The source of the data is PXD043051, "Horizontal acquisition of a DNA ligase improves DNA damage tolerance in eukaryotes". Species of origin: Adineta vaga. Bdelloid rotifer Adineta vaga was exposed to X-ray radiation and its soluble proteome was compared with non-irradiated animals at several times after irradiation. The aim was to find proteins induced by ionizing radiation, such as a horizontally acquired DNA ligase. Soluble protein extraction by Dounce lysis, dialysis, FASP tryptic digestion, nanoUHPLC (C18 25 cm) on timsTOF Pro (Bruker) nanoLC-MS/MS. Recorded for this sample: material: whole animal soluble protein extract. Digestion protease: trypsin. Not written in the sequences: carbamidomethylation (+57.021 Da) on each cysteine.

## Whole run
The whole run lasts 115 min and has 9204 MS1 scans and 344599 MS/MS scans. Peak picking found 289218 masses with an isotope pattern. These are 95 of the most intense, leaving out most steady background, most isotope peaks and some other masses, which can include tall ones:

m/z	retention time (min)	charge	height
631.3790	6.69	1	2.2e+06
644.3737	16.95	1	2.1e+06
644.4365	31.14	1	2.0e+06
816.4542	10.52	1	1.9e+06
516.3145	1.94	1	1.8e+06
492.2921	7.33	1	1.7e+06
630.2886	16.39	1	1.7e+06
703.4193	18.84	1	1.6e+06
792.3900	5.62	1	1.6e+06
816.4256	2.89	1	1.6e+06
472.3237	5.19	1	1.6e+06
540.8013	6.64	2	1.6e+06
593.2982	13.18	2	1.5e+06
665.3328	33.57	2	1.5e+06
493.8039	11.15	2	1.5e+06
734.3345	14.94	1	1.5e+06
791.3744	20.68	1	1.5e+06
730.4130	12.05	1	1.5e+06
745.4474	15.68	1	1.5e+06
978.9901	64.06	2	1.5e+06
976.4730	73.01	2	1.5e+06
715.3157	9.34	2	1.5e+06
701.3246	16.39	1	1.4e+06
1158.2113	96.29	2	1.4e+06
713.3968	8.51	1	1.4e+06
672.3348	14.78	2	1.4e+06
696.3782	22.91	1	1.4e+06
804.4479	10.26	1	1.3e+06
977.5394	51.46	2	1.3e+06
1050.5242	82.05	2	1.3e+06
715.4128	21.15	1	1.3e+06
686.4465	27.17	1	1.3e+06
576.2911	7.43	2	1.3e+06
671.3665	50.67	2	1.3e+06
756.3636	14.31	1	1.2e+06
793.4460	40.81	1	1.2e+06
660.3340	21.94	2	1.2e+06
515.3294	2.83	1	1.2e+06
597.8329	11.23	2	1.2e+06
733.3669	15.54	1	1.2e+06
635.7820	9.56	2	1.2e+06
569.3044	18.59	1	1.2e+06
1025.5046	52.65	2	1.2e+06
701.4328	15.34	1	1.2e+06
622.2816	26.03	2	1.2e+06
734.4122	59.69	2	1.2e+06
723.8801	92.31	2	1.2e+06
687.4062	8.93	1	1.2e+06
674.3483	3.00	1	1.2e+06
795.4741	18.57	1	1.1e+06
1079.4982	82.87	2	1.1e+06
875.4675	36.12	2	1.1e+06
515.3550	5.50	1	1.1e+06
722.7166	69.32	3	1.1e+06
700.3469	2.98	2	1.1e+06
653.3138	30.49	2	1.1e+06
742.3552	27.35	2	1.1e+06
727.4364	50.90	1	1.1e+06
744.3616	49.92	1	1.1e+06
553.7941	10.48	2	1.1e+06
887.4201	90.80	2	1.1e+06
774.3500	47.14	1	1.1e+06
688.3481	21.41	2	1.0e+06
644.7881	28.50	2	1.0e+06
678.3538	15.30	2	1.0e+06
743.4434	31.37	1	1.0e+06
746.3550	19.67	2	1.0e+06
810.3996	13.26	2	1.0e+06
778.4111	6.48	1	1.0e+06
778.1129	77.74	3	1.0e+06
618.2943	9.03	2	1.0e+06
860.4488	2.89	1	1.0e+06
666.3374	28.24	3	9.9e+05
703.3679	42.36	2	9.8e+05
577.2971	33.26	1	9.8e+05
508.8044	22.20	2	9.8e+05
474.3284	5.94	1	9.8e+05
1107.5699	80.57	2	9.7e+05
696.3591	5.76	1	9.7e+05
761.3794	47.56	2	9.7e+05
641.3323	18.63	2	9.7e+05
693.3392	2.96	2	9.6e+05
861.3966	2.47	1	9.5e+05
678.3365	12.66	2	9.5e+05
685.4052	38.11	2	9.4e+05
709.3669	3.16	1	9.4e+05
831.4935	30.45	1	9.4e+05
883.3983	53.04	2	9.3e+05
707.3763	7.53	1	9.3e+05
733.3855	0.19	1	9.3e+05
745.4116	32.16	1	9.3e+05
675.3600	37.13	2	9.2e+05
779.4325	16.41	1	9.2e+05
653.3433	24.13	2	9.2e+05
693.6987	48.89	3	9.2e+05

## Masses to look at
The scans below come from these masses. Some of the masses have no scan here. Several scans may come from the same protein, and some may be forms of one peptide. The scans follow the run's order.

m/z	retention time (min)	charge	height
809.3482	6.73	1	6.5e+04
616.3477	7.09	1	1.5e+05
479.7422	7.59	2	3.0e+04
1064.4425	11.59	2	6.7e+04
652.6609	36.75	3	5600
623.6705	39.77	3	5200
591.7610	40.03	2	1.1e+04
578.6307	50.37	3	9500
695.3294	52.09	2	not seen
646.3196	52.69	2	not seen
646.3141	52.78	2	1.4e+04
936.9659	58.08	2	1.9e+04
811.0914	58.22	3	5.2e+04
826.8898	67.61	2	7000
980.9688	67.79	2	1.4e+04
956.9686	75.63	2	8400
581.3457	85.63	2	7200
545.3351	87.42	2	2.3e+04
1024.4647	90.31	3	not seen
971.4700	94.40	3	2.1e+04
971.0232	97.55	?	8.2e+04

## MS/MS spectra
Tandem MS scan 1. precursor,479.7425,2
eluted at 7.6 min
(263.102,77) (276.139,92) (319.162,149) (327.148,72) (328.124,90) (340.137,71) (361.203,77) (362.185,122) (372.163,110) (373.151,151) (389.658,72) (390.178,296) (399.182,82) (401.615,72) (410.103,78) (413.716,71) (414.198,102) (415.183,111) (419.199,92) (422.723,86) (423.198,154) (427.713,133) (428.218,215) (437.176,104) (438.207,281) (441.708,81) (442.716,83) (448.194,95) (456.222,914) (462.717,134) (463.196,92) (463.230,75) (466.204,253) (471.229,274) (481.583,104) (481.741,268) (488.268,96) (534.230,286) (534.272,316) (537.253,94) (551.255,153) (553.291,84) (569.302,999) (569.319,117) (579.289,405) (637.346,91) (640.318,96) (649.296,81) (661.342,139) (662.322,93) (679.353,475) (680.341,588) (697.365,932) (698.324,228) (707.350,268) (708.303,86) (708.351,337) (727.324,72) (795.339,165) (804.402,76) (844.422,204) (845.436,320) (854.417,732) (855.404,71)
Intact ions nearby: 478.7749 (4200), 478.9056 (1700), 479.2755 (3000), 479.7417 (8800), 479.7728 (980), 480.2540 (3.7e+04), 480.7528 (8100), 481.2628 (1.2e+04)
Ranked matches: {"NFQLHGDK": 0.99}
From: Uncharacterized protein (EDS130_LOCUS1004, A0A813MUF1, Adineta ricciae)
Peak annotations: y(5) 569.302 | y(6) 697.365 | y(4) 456.222 | y(6)-NH3 680.341 | y(6)-H2O 679.353 | b(3) 390.178 | y(4)-H2O 438.207 | p-NH3 2+ 471.229 | y(7) 844.422 | b(7)-NH3 795.339 | int. LHGD 423.198 | b(3)-NH3 373.151 | y(3) 319.162 | a(3) 362.185 | b(3)-H2O 372.163 | b(5) 640.318 | y(7) 2+ 422.723 | y(7)-H2O 2+ 413.716

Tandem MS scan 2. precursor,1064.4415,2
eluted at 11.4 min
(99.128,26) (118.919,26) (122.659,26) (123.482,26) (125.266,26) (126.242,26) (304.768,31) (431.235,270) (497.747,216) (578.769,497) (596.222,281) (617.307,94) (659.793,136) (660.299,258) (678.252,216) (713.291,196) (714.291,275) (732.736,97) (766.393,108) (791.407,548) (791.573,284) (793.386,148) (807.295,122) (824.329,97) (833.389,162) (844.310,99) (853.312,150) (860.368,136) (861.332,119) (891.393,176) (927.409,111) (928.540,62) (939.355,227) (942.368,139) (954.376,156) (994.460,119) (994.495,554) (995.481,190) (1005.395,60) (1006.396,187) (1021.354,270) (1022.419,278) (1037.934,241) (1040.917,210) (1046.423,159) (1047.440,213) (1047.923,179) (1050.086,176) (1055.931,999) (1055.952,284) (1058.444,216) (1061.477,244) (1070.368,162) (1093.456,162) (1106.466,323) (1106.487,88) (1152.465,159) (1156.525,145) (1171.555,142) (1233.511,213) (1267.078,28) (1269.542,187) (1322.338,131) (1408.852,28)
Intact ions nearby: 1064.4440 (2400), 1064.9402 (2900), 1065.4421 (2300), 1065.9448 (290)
Ranked matches: unknown

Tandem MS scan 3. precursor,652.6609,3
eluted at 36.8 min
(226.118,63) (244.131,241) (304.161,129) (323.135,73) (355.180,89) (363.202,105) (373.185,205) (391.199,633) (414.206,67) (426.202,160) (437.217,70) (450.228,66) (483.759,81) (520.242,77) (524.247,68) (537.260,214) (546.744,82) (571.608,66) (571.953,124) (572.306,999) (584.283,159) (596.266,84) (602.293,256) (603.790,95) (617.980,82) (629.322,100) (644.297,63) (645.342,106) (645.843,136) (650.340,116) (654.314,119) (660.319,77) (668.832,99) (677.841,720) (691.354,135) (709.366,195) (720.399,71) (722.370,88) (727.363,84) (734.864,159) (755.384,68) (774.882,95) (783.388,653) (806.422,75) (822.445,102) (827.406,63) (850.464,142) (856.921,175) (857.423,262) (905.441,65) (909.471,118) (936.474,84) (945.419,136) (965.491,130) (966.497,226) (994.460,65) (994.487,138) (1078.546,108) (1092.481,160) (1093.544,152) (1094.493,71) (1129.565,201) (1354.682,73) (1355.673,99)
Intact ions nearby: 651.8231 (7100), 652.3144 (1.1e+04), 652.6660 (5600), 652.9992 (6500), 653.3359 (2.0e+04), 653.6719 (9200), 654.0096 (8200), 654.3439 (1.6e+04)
Ranked matches: unassigned

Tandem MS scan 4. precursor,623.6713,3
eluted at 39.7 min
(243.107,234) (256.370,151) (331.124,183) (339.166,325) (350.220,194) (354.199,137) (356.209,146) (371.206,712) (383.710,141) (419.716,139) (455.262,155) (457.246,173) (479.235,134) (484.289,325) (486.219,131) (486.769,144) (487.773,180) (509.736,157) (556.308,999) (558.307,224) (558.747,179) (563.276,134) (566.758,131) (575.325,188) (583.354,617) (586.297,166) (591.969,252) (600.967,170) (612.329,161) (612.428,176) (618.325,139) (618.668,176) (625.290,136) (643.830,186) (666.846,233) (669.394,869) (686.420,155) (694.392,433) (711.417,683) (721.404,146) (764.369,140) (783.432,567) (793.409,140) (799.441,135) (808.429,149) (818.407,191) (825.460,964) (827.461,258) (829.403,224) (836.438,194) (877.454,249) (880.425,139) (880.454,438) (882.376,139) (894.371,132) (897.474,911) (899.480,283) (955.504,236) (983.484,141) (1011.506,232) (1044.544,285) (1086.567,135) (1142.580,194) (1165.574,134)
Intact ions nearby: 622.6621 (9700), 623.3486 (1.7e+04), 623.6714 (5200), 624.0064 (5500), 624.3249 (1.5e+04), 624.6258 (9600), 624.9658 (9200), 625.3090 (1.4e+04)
Ranked matches: {"KAEQVLNNFNQVIHSK": 0.99}
From: Uncharacterized protein (EDS130_LOCUS12408, A0A813VW36, Adineta ricciae)
Peak annotations: b(5) 556.308 | y(7) 825.460 | b(8) 897.474 | b(6) 669.394 | y(3) 371.206 | y(6) 711.417 | y(5) 583.354 | b(7) 783.432 | b(8)-NH3 880.454 | y(6)-NH3 694.392 | y(4) 484.289 | b(9) 1044.544 | y(8)-NH3 955.504 | int. NQ 243.107 | int. VIH 350.220 | b(11) 2+ 643.830 | b(4) 457.246 | int. QVLN 455.262 | y(7)-NH3 808.429 | y(6) 2+ 356.209 | y(8) 2+ 486.769 | b(7)-NH3 2+ 383.710 | y(9) 1086.567

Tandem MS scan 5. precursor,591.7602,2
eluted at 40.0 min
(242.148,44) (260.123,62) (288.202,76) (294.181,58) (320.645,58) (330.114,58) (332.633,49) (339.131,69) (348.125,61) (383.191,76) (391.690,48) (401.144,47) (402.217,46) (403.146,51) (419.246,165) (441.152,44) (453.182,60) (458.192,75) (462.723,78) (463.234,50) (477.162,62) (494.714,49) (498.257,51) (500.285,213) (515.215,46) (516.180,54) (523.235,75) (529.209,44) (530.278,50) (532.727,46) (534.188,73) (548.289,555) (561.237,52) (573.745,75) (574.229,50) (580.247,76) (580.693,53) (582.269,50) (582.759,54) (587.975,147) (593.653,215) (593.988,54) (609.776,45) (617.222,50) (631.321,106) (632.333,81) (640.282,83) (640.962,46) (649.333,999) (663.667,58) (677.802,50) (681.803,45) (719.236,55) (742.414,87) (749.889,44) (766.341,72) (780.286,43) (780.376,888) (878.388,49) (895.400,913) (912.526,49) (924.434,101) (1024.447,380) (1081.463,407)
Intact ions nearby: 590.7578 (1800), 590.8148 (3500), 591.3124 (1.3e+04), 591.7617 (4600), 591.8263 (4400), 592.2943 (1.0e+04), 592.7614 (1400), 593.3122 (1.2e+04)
Ranked matches: {"SAT[Formyl]DMETIMR": 0.45, "SAT[Formyl]DMETLMR": 0.45}
Leucine and isoleucine cannot be told apart here.
From: Kinesin-like protein (EDS130_LOCUS11041, A0A814BBE7, Adineta ricciae)
Peak annotations, assuming the first: y(5) 649.333 | y(7) 895.400 | y(6) 780.376 | y(8) 1024.447 | y(3) 419.246 | y(5)-H2O 631.321 | b(5) 534.188 | int. DMET 477.162 | a(3) 260.123 | p-H2O 2+ 582.759 | b(5)-H2O 516.180 | b(4) 403.146 | y(7)-NH3 878.388 | y(3)-NH3 402.217

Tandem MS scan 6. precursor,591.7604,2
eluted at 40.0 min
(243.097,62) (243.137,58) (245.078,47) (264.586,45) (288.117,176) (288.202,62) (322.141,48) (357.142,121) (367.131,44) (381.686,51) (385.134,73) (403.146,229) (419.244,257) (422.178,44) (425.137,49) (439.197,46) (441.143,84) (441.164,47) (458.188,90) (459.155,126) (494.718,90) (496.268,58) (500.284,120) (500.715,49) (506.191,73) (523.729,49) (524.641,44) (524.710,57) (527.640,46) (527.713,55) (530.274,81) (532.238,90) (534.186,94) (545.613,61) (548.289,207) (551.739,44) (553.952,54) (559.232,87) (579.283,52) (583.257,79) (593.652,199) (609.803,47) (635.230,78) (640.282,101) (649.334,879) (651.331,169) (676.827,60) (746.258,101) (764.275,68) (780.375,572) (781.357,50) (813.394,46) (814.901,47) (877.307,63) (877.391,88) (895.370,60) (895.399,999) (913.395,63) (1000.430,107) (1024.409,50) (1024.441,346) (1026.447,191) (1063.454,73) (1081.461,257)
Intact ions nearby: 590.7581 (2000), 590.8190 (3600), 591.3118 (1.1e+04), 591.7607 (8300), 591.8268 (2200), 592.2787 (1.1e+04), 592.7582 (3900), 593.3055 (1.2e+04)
Ranked matches: {"SAT[Formyl]DMETIMR": 0.40, "SAT[Formyl]DMETLMR": 0.40}
Leucine and isoleucine cannot be told apart here.
From: Kinesin-like protein (EDS130_LOCUS11041, A0A814BBE7, Adineta ricciae), if the peptide is right
Peak annotations, assuming the first: y(7) 895.399 | y(5) 649.334 | y(6) 780.375 | y(8) 1024.441 | y(3) 419.244 | b(4) 403.146 | b(3) 288.117 | b(5) 534.186 | y(7)-H2O 877.391 | b(4)-H2O 385.134 | a(5) 506.191 | b(7) 764.275 | y(6)-H2O 2+ 381.686 | int. T[Formyl]D 245.078 | y(7)-H2O 2+ 439.197

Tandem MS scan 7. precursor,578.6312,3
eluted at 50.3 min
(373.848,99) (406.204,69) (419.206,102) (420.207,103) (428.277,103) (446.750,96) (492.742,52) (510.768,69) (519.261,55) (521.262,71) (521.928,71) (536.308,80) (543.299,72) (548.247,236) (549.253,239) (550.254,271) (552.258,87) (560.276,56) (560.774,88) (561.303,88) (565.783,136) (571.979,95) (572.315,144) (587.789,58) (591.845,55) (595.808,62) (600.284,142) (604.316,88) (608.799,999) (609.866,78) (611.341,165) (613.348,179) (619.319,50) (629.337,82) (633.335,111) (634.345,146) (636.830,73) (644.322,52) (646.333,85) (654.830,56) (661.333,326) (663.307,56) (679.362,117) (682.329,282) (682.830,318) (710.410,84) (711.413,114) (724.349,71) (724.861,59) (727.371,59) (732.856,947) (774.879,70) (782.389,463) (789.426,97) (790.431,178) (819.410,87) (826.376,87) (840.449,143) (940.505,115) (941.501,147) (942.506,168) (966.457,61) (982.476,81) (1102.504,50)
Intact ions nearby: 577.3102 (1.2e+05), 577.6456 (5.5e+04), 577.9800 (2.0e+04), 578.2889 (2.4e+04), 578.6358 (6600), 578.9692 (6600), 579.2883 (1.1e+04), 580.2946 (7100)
Ranked matches: {"GLVTFPHYFEDRPR": 0.99}
From: Uncharacterized protein (EDS130_LOCUS32, A0A813M649, Adineta ricciae)
Peak annotations: y(9) 2+ 608.799 | y(11) 2+ 732.856 | y(12) 2+ 782.389 | y(10) 2+ isotope 682.830 | y(10) 2+ 682.329 | int. FEDR 548.247 | y(9)-NH3 2+ 600.284 | y(3) 428.277 | y(6) 819.410 | y(7) 982.476 | y(4) 543.299 | y(12) 3+ 521.928 | y(11)-NH3 2+ 724.349 | y(8) 2+ 560.276 | y(8)-NH3 1102.504

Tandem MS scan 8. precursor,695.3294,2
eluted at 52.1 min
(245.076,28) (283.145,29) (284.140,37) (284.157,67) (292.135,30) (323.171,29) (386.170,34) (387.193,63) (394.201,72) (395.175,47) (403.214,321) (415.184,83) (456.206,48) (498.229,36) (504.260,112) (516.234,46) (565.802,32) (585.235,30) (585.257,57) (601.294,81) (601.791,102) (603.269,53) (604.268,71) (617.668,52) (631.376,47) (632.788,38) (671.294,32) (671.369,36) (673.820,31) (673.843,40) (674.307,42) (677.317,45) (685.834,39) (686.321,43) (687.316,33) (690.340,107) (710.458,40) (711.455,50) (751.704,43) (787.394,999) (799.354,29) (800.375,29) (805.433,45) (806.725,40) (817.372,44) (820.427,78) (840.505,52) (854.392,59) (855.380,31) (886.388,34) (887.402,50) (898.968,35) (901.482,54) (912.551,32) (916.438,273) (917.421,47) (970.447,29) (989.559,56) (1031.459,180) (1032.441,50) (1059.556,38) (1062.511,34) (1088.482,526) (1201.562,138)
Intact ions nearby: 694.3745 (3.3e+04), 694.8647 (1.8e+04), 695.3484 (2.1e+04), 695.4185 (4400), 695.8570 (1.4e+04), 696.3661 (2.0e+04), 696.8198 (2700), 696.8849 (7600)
Ranked matches: {"STLGDEPWTPMR": 0.99}
From: Uncharacterized protein (IZO911_LOCUS31381, A0A818XEA5, Adineta steineri)
Peak annotations: y(6) 787.394 | y(9) 1088.482 | y(3) 403.214 | y(7) 916.438 | y(8) 1031.459 | y(10) 1201.562 | y(4) 504.260 | y(5) 690.340 | y(10) 2+ isotope 601.791 | int. LGDE 415.184 | y(10) 2+ 601.294 | y(6) 2+ 394.201 | b(3)-H2O 284.157 | b(6)-H2O 585.257 | b(6) 603.269 | b(5)-H2O 456.206 | y(8) 2+ 516.234 | p-H2O 2+ 686.321 | int. PW 284.140 | b(8) 886.388 | int. DE 245.076

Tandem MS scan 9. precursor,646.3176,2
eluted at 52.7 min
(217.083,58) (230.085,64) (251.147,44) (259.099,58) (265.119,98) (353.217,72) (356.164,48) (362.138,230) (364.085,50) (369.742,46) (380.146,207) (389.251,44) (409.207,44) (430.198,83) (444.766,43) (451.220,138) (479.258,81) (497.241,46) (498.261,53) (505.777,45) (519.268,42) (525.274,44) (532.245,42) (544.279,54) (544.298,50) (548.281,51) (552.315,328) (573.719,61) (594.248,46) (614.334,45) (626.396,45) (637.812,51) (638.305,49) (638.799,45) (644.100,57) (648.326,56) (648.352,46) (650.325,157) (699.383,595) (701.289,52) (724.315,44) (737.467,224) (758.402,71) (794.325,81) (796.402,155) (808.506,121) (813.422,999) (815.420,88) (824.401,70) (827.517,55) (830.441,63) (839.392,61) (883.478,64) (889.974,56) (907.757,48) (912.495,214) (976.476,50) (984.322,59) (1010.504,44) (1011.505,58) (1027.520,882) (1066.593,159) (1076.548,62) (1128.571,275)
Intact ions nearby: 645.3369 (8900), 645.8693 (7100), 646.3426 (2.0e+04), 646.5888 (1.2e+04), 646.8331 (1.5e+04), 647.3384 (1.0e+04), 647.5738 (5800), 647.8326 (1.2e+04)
Ranked matches: {"YTDVNFYLTR": 0.99}
From: Complex 1 LYR protein domain-containing protein (EDS130_LOCUS6414, A0A813V747, Adineta ricciae)
Peak annotations: y(6) 813.422 | y(8) 1027.520 | y(5) 699.383 | y(4) 552.315 | y(9) 1128.571 | b(3)-H2O 362.138 | y(7) 912.495 | b(3) 380.146 | y(6)-NH3 796.402 | b(2) 265.119 | int. TD 217.083 | p-NH3 2+ 637.812 | int. FYLT 525.274 | y(3) 389.251 | y(8)-NH3 1010.504

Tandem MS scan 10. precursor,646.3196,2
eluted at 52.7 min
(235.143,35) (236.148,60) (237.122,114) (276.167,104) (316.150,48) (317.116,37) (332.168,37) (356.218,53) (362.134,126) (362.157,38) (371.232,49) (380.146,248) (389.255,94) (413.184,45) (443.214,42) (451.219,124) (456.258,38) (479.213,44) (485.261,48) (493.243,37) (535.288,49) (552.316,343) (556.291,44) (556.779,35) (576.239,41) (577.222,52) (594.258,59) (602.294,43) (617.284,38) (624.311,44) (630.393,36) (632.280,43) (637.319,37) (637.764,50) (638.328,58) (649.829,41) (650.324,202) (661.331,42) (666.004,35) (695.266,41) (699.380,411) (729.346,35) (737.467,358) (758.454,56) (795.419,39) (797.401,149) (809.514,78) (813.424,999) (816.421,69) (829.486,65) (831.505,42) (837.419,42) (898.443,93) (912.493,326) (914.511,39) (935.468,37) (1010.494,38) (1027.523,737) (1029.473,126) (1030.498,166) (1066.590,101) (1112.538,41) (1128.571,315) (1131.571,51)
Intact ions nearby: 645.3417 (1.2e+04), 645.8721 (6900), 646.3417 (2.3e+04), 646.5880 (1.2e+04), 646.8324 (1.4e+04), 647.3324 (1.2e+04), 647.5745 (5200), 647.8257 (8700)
The same precursor as scan 9 and at about the same time. Shared peaks include scan 9's b(3), y(3), y(4), y(5), y(6), y(7), y(8) and y(9).
Ranked matches: {"YTDVNFYLTR": 0.99}
From: Complex 1 LYR protein domain-containing protein (EDS130_LOCUS6414, A0A813V747, Adineta ricciae)
Peak annotations: y(6) 813.424 | y(8) 1027.523 | y(5) 699.380 | y(4) 552.316 | y(7) 912.493 | y(9) 1128.571 | b(3) 380.146 | b(3)-H2O 362.134 | a(4) 451.219 | a(2) 237.122 | y(2) 276.167 | y(3) 389.255 | y(4)-NH3 535.288 | int. TDV 316.150 | b(4) 479.213 | b(5)-NH3 576.239 | y(6)-H2O 795.419 | y(8)-NH3 1010.494 | p-H2O 2+ 637.319

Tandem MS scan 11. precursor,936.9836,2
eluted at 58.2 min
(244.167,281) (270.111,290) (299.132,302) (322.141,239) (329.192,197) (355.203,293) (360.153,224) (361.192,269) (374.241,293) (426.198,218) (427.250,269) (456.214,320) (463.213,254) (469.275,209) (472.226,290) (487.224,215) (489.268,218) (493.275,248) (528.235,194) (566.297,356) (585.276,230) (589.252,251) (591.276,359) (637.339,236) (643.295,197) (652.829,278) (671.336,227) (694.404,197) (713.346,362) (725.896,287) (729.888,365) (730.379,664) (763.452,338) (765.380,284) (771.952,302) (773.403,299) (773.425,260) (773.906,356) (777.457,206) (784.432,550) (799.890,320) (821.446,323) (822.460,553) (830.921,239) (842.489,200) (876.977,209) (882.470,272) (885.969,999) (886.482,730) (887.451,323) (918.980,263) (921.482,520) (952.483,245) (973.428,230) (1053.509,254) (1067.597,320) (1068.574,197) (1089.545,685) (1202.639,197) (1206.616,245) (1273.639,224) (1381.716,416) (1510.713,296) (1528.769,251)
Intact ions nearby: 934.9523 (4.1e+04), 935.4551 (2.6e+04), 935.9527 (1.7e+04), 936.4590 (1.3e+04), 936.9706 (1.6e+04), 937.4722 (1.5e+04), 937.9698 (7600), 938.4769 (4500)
Ranked matches: no confident match

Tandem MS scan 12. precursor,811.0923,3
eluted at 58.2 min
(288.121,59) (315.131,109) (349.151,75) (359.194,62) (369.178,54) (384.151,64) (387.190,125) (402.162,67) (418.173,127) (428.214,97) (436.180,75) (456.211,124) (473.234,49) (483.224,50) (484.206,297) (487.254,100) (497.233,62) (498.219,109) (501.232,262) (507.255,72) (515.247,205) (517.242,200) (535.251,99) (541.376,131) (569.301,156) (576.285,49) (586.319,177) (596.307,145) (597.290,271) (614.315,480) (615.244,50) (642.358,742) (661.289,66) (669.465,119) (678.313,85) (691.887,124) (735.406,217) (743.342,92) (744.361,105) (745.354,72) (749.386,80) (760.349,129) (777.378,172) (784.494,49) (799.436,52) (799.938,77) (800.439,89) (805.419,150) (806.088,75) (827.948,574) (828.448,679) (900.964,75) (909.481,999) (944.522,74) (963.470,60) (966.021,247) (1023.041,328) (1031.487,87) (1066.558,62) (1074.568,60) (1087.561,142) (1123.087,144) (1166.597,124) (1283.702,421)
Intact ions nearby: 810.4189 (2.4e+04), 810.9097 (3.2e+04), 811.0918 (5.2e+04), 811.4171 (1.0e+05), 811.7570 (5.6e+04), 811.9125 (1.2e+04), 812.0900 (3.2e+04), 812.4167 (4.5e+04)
Ranked matches: {"VSAENLYGQSVPLECDKPIIAK": 0.75}
Peak annotations: y(16) 2+ 909.481 | y(11) 2+ 642.358 | y(15) 2+ isotope 828.448 | y(15) 2+ 827.948 | b(6) 614.315 | y(11) 1283.702 | y(18) 2+ 1023.041 | b(5)-NH3 484.206 | b(6)-NH3 597.290 | b(5) 501.232 | y(17) 2+ 966.021 | y(13) 2+ 735.406 | a(6) 586.319 | b(7) 777.378 | p-NH3 3+ 805.419 | b(6)-H2O 596.307 | y(20) 2+ 1123.087 | y(19) 2+ 1087.561 | y(5) 541.376 | b(7)-NH3 760.349 | b(4) 387.190 | y(21) 2+ 1166.597 | y(12) 2+ 691.887 | y(6) 669.465 | int. AEN 315.131 | int. AENL 428.214 | int. PLECDK 743.342 | y(14) 2+ 2nd isotope 800.439 | b(10)-H2O 1031.487 | a(7) 749.386 | y(14) 2+ isotope 799.938 | int. YGQ 349.151 | int. YGQS 436.180 | y(16)-NH3 2+ 900.964 | y(8) 944.522 | int. SAEN 402.162 | a(4) 359.194 | int. SAE 288.121 | b(4)-H2O 369.178 | y(14) 2+ 799.436 | b(5)-H2O 483.224 | int. PLECD 615.244 | a(5) 473.234 | y(7) 784.494

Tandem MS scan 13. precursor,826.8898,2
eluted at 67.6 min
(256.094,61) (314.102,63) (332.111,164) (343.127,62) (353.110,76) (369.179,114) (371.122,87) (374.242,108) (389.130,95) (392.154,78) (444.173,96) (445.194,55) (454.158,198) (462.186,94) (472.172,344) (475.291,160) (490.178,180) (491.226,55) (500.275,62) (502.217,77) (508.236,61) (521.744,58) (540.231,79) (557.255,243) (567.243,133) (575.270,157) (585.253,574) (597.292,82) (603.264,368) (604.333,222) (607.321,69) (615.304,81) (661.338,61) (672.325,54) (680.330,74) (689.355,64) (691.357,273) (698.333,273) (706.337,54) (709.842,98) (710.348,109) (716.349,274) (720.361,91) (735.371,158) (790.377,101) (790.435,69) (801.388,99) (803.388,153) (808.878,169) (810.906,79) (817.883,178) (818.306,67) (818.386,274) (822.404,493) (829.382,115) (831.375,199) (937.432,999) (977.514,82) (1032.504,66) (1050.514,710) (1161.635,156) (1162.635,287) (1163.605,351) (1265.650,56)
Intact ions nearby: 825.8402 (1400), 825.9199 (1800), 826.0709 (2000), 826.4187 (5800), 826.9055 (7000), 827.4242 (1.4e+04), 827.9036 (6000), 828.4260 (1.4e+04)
Ranked matches: {"TDDGTLIDSME[Methyl]SLNK": 0.55, "TDDGTLIDSMESLNK[Methyl]": 0.05}
The peaks do not settle the modification site.
From: non-specific serine/threonine protein kinase (JYZ213_LOCUS28832, A0A814Z173, Adineta steineri), if the peptide is right
Peak annotations, assuming the first: y(8) 937.432 | y(9) 1050.514 | b(6)-H2O 585.253 | y(7) 822.404 | b(6) 603.264 | y(10) 1163.605 | b(5)-H2O 472.172 | p-NH3 2+ 818.386 | b(7) 716.349 | b(7)-H2O 698.333 | y(5) 604.333 | b(8) 831.375 | b(5) 490.178 | p-H2O 2+ 817.883 | b(3) 332.111 | y(6) 735.371 | a(6) 575.270 | y(13)-NH3 2+ 710.348 | y(3) 374.242 | y(13)-H2O 2+ 709.842 | b(4) 389.130 | a(5) 462.186 | b(4)-H2O 371.122 | y(9)-H2O 1032.504 | b(3)-H2O 314.102 | y(12) 2+ 661.338

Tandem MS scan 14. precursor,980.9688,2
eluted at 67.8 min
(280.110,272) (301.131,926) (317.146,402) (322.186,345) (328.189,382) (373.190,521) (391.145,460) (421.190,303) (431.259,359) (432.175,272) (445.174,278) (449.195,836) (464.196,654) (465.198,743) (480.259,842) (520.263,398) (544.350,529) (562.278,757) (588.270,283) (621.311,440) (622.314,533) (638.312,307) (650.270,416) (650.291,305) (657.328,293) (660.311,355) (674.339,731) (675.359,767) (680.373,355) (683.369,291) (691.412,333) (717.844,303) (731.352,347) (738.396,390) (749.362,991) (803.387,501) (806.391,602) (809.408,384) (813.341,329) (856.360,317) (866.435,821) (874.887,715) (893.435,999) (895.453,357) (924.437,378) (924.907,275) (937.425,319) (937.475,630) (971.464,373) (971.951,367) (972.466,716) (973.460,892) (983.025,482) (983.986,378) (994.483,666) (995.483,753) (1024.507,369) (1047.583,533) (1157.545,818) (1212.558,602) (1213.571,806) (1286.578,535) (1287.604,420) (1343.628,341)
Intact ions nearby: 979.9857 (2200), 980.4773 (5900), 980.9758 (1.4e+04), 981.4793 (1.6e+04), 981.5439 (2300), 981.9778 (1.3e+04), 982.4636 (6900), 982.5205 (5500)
Ranked matches: {"IVCFTGAGMSAESGIGTFR": 0.99}
From: Deacetylase sirtuin-type domain-containing protein (EDS130_LOCUS24976, A0A814WDL9, Adineta ricciae)
Peak annotations: b(7) 749.362 | y(4) 480.259 | y(8) 866.435 | y(12) isotope 1213.571 | p-NH3 2+ 972.466 | y(17) 2+ 874.887 | y(9) 937.475 | b(8) 806.391 | y(12) 1212.558 | b(3) 373.190 | b(5) 621.311 | b(4) 520.263 | y(18) 2+ 924.437 | y(10) 1024.507 | p-H2O 2+ 971.951 | b(6)-H2O 660.311 | b(7)-H2O 731.352 | y(2) 322.186 | b(9) 937.425

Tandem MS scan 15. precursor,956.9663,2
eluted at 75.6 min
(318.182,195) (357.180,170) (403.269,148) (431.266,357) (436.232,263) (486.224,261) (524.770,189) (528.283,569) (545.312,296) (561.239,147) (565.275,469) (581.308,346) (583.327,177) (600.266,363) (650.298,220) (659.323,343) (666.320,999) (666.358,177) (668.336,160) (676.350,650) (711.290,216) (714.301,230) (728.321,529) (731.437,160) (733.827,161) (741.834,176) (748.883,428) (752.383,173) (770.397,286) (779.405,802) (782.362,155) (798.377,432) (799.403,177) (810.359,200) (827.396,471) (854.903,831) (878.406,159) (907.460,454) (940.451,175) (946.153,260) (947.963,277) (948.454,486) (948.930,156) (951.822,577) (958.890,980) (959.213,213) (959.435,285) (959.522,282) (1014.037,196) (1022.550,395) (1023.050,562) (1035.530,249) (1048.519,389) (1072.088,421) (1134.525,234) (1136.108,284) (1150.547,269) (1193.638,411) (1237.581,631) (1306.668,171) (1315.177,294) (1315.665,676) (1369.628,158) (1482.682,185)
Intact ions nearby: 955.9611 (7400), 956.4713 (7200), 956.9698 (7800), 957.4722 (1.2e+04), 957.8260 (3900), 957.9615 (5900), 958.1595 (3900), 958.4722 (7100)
Ranked matches: {"FGIINMSN[Deamidated]QQLEENFK": 0.95}
From: Uncharacterized protein (EDS130_LOCUS32, A0A813M649, Adineta ricciae)
Peak annotations: y(5) 666.320 | y(14) 2+ 854.903 | y(6) 779.405 | b(6) 676.350 | y(10) 1237.581 | b(5)-NH3 528.283 | p-NH3 2+ 948.454 | y(7) 907.460 | y(13) 2+ 798.377 | b(4) 431.266 | b(6)-NH3 659.323 | b(5) 545.312 | p-H2O 2+ 947.963 | y(9) 1150.547 | int. LEEN 486.224 | y(8) 1035.530 | b(10) 1134.525 | b(3) 318.182 | y(12) 1482.682 | y(12) 2+ 741.834 | b(8) 878.406

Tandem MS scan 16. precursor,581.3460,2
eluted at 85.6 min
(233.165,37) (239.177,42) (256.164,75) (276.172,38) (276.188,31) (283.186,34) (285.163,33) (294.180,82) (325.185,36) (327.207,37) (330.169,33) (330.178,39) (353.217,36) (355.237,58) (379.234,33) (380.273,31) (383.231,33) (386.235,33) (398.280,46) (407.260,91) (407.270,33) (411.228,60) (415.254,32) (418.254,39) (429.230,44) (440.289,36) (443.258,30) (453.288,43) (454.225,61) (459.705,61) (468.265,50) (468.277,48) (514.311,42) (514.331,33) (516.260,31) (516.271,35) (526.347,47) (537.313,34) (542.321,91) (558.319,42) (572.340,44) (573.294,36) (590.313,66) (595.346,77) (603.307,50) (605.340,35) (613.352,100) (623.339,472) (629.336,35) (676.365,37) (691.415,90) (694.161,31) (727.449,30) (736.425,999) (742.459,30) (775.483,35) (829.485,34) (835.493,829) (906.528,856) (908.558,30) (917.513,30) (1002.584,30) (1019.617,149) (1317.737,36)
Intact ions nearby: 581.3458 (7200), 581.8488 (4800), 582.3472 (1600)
Ranked matches: {"AALAVLSELFK": 0.99}
From: non-specific serine/threonine protein kinase (JYZ213_LOCUS28832, A0A814Z173, Adineta steineri)
Peak annotations: y(6) 736.425 | y(8) 906.528 | y(7) 835.493 | y(5) 623.339 | y(9) 1019.617 | y(2) 294.180 | b(3) 256.164 | int. ALAV 355.237 | p-H2O 2+ 572.340 | y(7) 2+ 418.254 | y(2)-H2O 276.172 | b(4) 327.207 | y(5)-H2O 605.340 | y(10)-NH3 2+ 537.313 | int. LSE 330.169 | y(3) 407.270 | y(9)-NH3 1002.584

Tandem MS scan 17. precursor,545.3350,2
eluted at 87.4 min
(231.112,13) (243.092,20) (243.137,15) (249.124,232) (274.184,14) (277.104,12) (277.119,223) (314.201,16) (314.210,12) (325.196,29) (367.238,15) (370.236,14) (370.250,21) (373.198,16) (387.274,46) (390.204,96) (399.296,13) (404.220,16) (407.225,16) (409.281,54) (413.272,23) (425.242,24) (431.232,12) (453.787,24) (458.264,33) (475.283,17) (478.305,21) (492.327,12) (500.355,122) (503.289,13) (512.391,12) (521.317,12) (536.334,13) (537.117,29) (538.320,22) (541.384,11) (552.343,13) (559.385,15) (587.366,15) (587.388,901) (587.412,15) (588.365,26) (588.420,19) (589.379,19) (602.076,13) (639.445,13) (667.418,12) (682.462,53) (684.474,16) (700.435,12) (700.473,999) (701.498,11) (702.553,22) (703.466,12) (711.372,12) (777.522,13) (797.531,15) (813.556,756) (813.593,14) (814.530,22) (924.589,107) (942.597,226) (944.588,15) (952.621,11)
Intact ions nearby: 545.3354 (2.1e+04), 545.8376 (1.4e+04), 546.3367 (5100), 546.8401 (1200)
Ranked matches: {"FEILSLLVR": 0.99}
From: Uncharacterized protein (EDS130_LOCUS1004, A0A813MUF1, Adineta ricciae)
Peak annotations: y(6) 700.473 | y(5) 587.388 | y(7) 813.556 | a(2) 249.124 | y(8) 942.597 | b(2) 277.119 | y(4) 500.355 | y(8)-H2O 924.589 | b(3) 390.204 | y(6)-H2O 682.462 | y(3) 387.274 | y(3)-NH3 370.250 | int. EI 243.137 | y(2) 274.184 | p-H2O 2+ 536.334 | b(4) 503.289 | int. ILS 314.210

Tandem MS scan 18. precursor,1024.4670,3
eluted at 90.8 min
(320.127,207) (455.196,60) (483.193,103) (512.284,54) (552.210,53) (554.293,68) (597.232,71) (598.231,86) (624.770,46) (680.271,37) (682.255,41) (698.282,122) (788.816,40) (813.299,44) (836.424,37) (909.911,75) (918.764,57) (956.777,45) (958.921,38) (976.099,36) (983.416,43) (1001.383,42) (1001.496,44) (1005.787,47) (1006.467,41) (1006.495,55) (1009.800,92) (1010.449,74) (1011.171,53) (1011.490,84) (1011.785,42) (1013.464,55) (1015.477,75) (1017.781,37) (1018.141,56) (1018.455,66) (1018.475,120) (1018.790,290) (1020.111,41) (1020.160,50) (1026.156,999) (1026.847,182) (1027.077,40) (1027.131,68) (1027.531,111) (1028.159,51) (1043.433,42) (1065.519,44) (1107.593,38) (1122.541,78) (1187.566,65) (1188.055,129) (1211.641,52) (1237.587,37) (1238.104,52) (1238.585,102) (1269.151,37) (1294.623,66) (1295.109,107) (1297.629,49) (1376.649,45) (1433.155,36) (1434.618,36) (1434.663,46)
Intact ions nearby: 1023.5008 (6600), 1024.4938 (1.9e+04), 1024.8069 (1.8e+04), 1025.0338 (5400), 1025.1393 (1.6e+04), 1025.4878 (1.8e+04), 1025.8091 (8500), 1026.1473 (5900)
Ranked matches: unassigned

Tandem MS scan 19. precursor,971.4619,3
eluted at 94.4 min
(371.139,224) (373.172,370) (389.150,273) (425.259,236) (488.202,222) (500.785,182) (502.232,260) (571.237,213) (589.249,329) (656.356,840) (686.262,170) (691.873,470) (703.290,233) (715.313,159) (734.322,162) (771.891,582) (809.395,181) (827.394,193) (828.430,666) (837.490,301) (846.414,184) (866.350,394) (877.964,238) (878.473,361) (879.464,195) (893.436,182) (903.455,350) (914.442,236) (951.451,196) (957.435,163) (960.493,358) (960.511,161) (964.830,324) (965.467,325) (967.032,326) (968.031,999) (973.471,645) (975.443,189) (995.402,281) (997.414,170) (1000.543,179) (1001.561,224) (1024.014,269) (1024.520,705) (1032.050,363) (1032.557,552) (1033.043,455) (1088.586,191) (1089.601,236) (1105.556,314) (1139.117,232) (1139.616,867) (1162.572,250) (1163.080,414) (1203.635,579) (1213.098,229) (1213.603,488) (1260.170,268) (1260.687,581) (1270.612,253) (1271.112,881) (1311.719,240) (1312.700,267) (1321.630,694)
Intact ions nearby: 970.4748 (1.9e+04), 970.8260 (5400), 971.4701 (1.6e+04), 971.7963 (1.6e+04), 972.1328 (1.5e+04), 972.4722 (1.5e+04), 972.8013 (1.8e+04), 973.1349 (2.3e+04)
Ranked matches: {"GDVTDTNYEYVLCAPDVYADILHLR": 0.99}
From: Uncharacterized protein (EDS130_LOCUS32, A0A813M649, Adineta ricciae)
Peak annotations: y(11) 2+ 656.356 | y(14) 2+ 828.430 | y(13) 2+ 771.891 | y(20) 2+ isotope 1213.603 | y(12) 2+ 691.873 | y(19) 2+ isotope 1163.080 | b(8) 866.350 | b(4) 373.172 | y(15) 2+ isotope 878.473 | b(6) 589.249 | p-H2O 3+ 965.467 | y(18) 2+ 1105.556 | y(7) 837.490 | b(9) 995.402 | y(17) 2+ 1024.014 | y(21) 2+ 1270.612 | y(19) 2+ 1162.572 | y(11) 1311.719 | y(15) 2+ 877.964 | y(3) 425.259 | b(7) 703.290 | y(20) 2+ 1213.098 | b(5) 488.202 | b(6)-H2O 571.237 | y(8) 2+ 500.785 | y(8) 1000.543 | b(7)-NH3 686.262

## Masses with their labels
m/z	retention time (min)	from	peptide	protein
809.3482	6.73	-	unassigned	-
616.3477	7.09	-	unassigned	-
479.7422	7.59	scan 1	NFQLHGDK	Uncharacterized protein (A0A813MUF1)
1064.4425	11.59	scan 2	unassigned	-
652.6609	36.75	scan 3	unassigned	-
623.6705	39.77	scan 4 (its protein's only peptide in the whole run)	KAEQVLNNFNQVIHSK	Uncharacterized protein (A0A813VW36) (rests on one peptide)
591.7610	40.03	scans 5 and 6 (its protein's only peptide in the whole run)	SAT[Formyl]DMETIMR (I or L uncertain)	Kinesin-like protein (A0A814BBE7) (rests on one peptide)
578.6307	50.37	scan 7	GLVTFPHYFEDRPR	Uncharacterized protein (A0A813M649)
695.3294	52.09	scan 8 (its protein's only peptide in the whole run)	STLGDEPWTPMR	Uncharacterized protein (A0A818XEA5) (rests on one peptide)
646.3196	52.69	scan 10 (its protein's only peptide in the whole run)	YTDVNFYLTR	Complex 1 LYR protein domain-containing protein (A0A813V747) (rests on one peptide)
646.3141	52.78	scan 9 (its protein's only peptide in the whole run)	YTDVNFYLTR	Complex 1 LYR protein domain-containing protein (A0A813V747) (rests on one peptide)
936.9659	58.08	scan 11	unassigned	-
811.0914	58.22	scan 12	VSAENLYGQSVPLECDKPIIAK (uncertain)	-
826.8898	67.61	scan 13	TDDGTLIDSME[Methyl]SLNK (uncertain)	non-specific serine/threonine protein kinase (A0A814Z173), if the peptide is right
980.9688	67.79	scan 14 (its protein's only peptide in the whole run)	IVCFTGAGMSAESGIGTFR	Deacetylase sirtuin-type domain-containing protein (A0A814WDL9) (rests on one peptide)
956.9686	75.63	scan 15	FGIINMSN[Deamidated]QQLEENFK	Uncharacterized protein (A0A813M649)
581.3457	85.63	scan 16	AALAVLSELFK	non-specific serine/threonine protein kinase (A0A814Z173)
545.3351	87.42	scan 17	FEILSLLVR	Uncharacterized protein (A0A813MUF1)
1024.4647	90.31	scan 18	unassigned	-
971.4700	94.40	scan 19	GDVTDTNYEYVLCAPDVYADILHLR	Uncharacterized protein (A0A813M649)
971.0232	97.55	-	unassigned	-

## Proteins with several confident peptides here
- Scans 1 and 17: 2 peptides of Uncharacterized protein (EDS130_LOCUS1004, A0A813MUF1, Adineta ricciae). These scans cover residues 10-18 and 27-34 of its 162 residues.
- Scans 7, 15 and 19: 3 peptides of Uncharacterized protein (EDS130_LOCUS32, A0A813M649, Adineta ricciae). These scans cover residues 139-152, 188-212 and 261-276 of its 355 residues.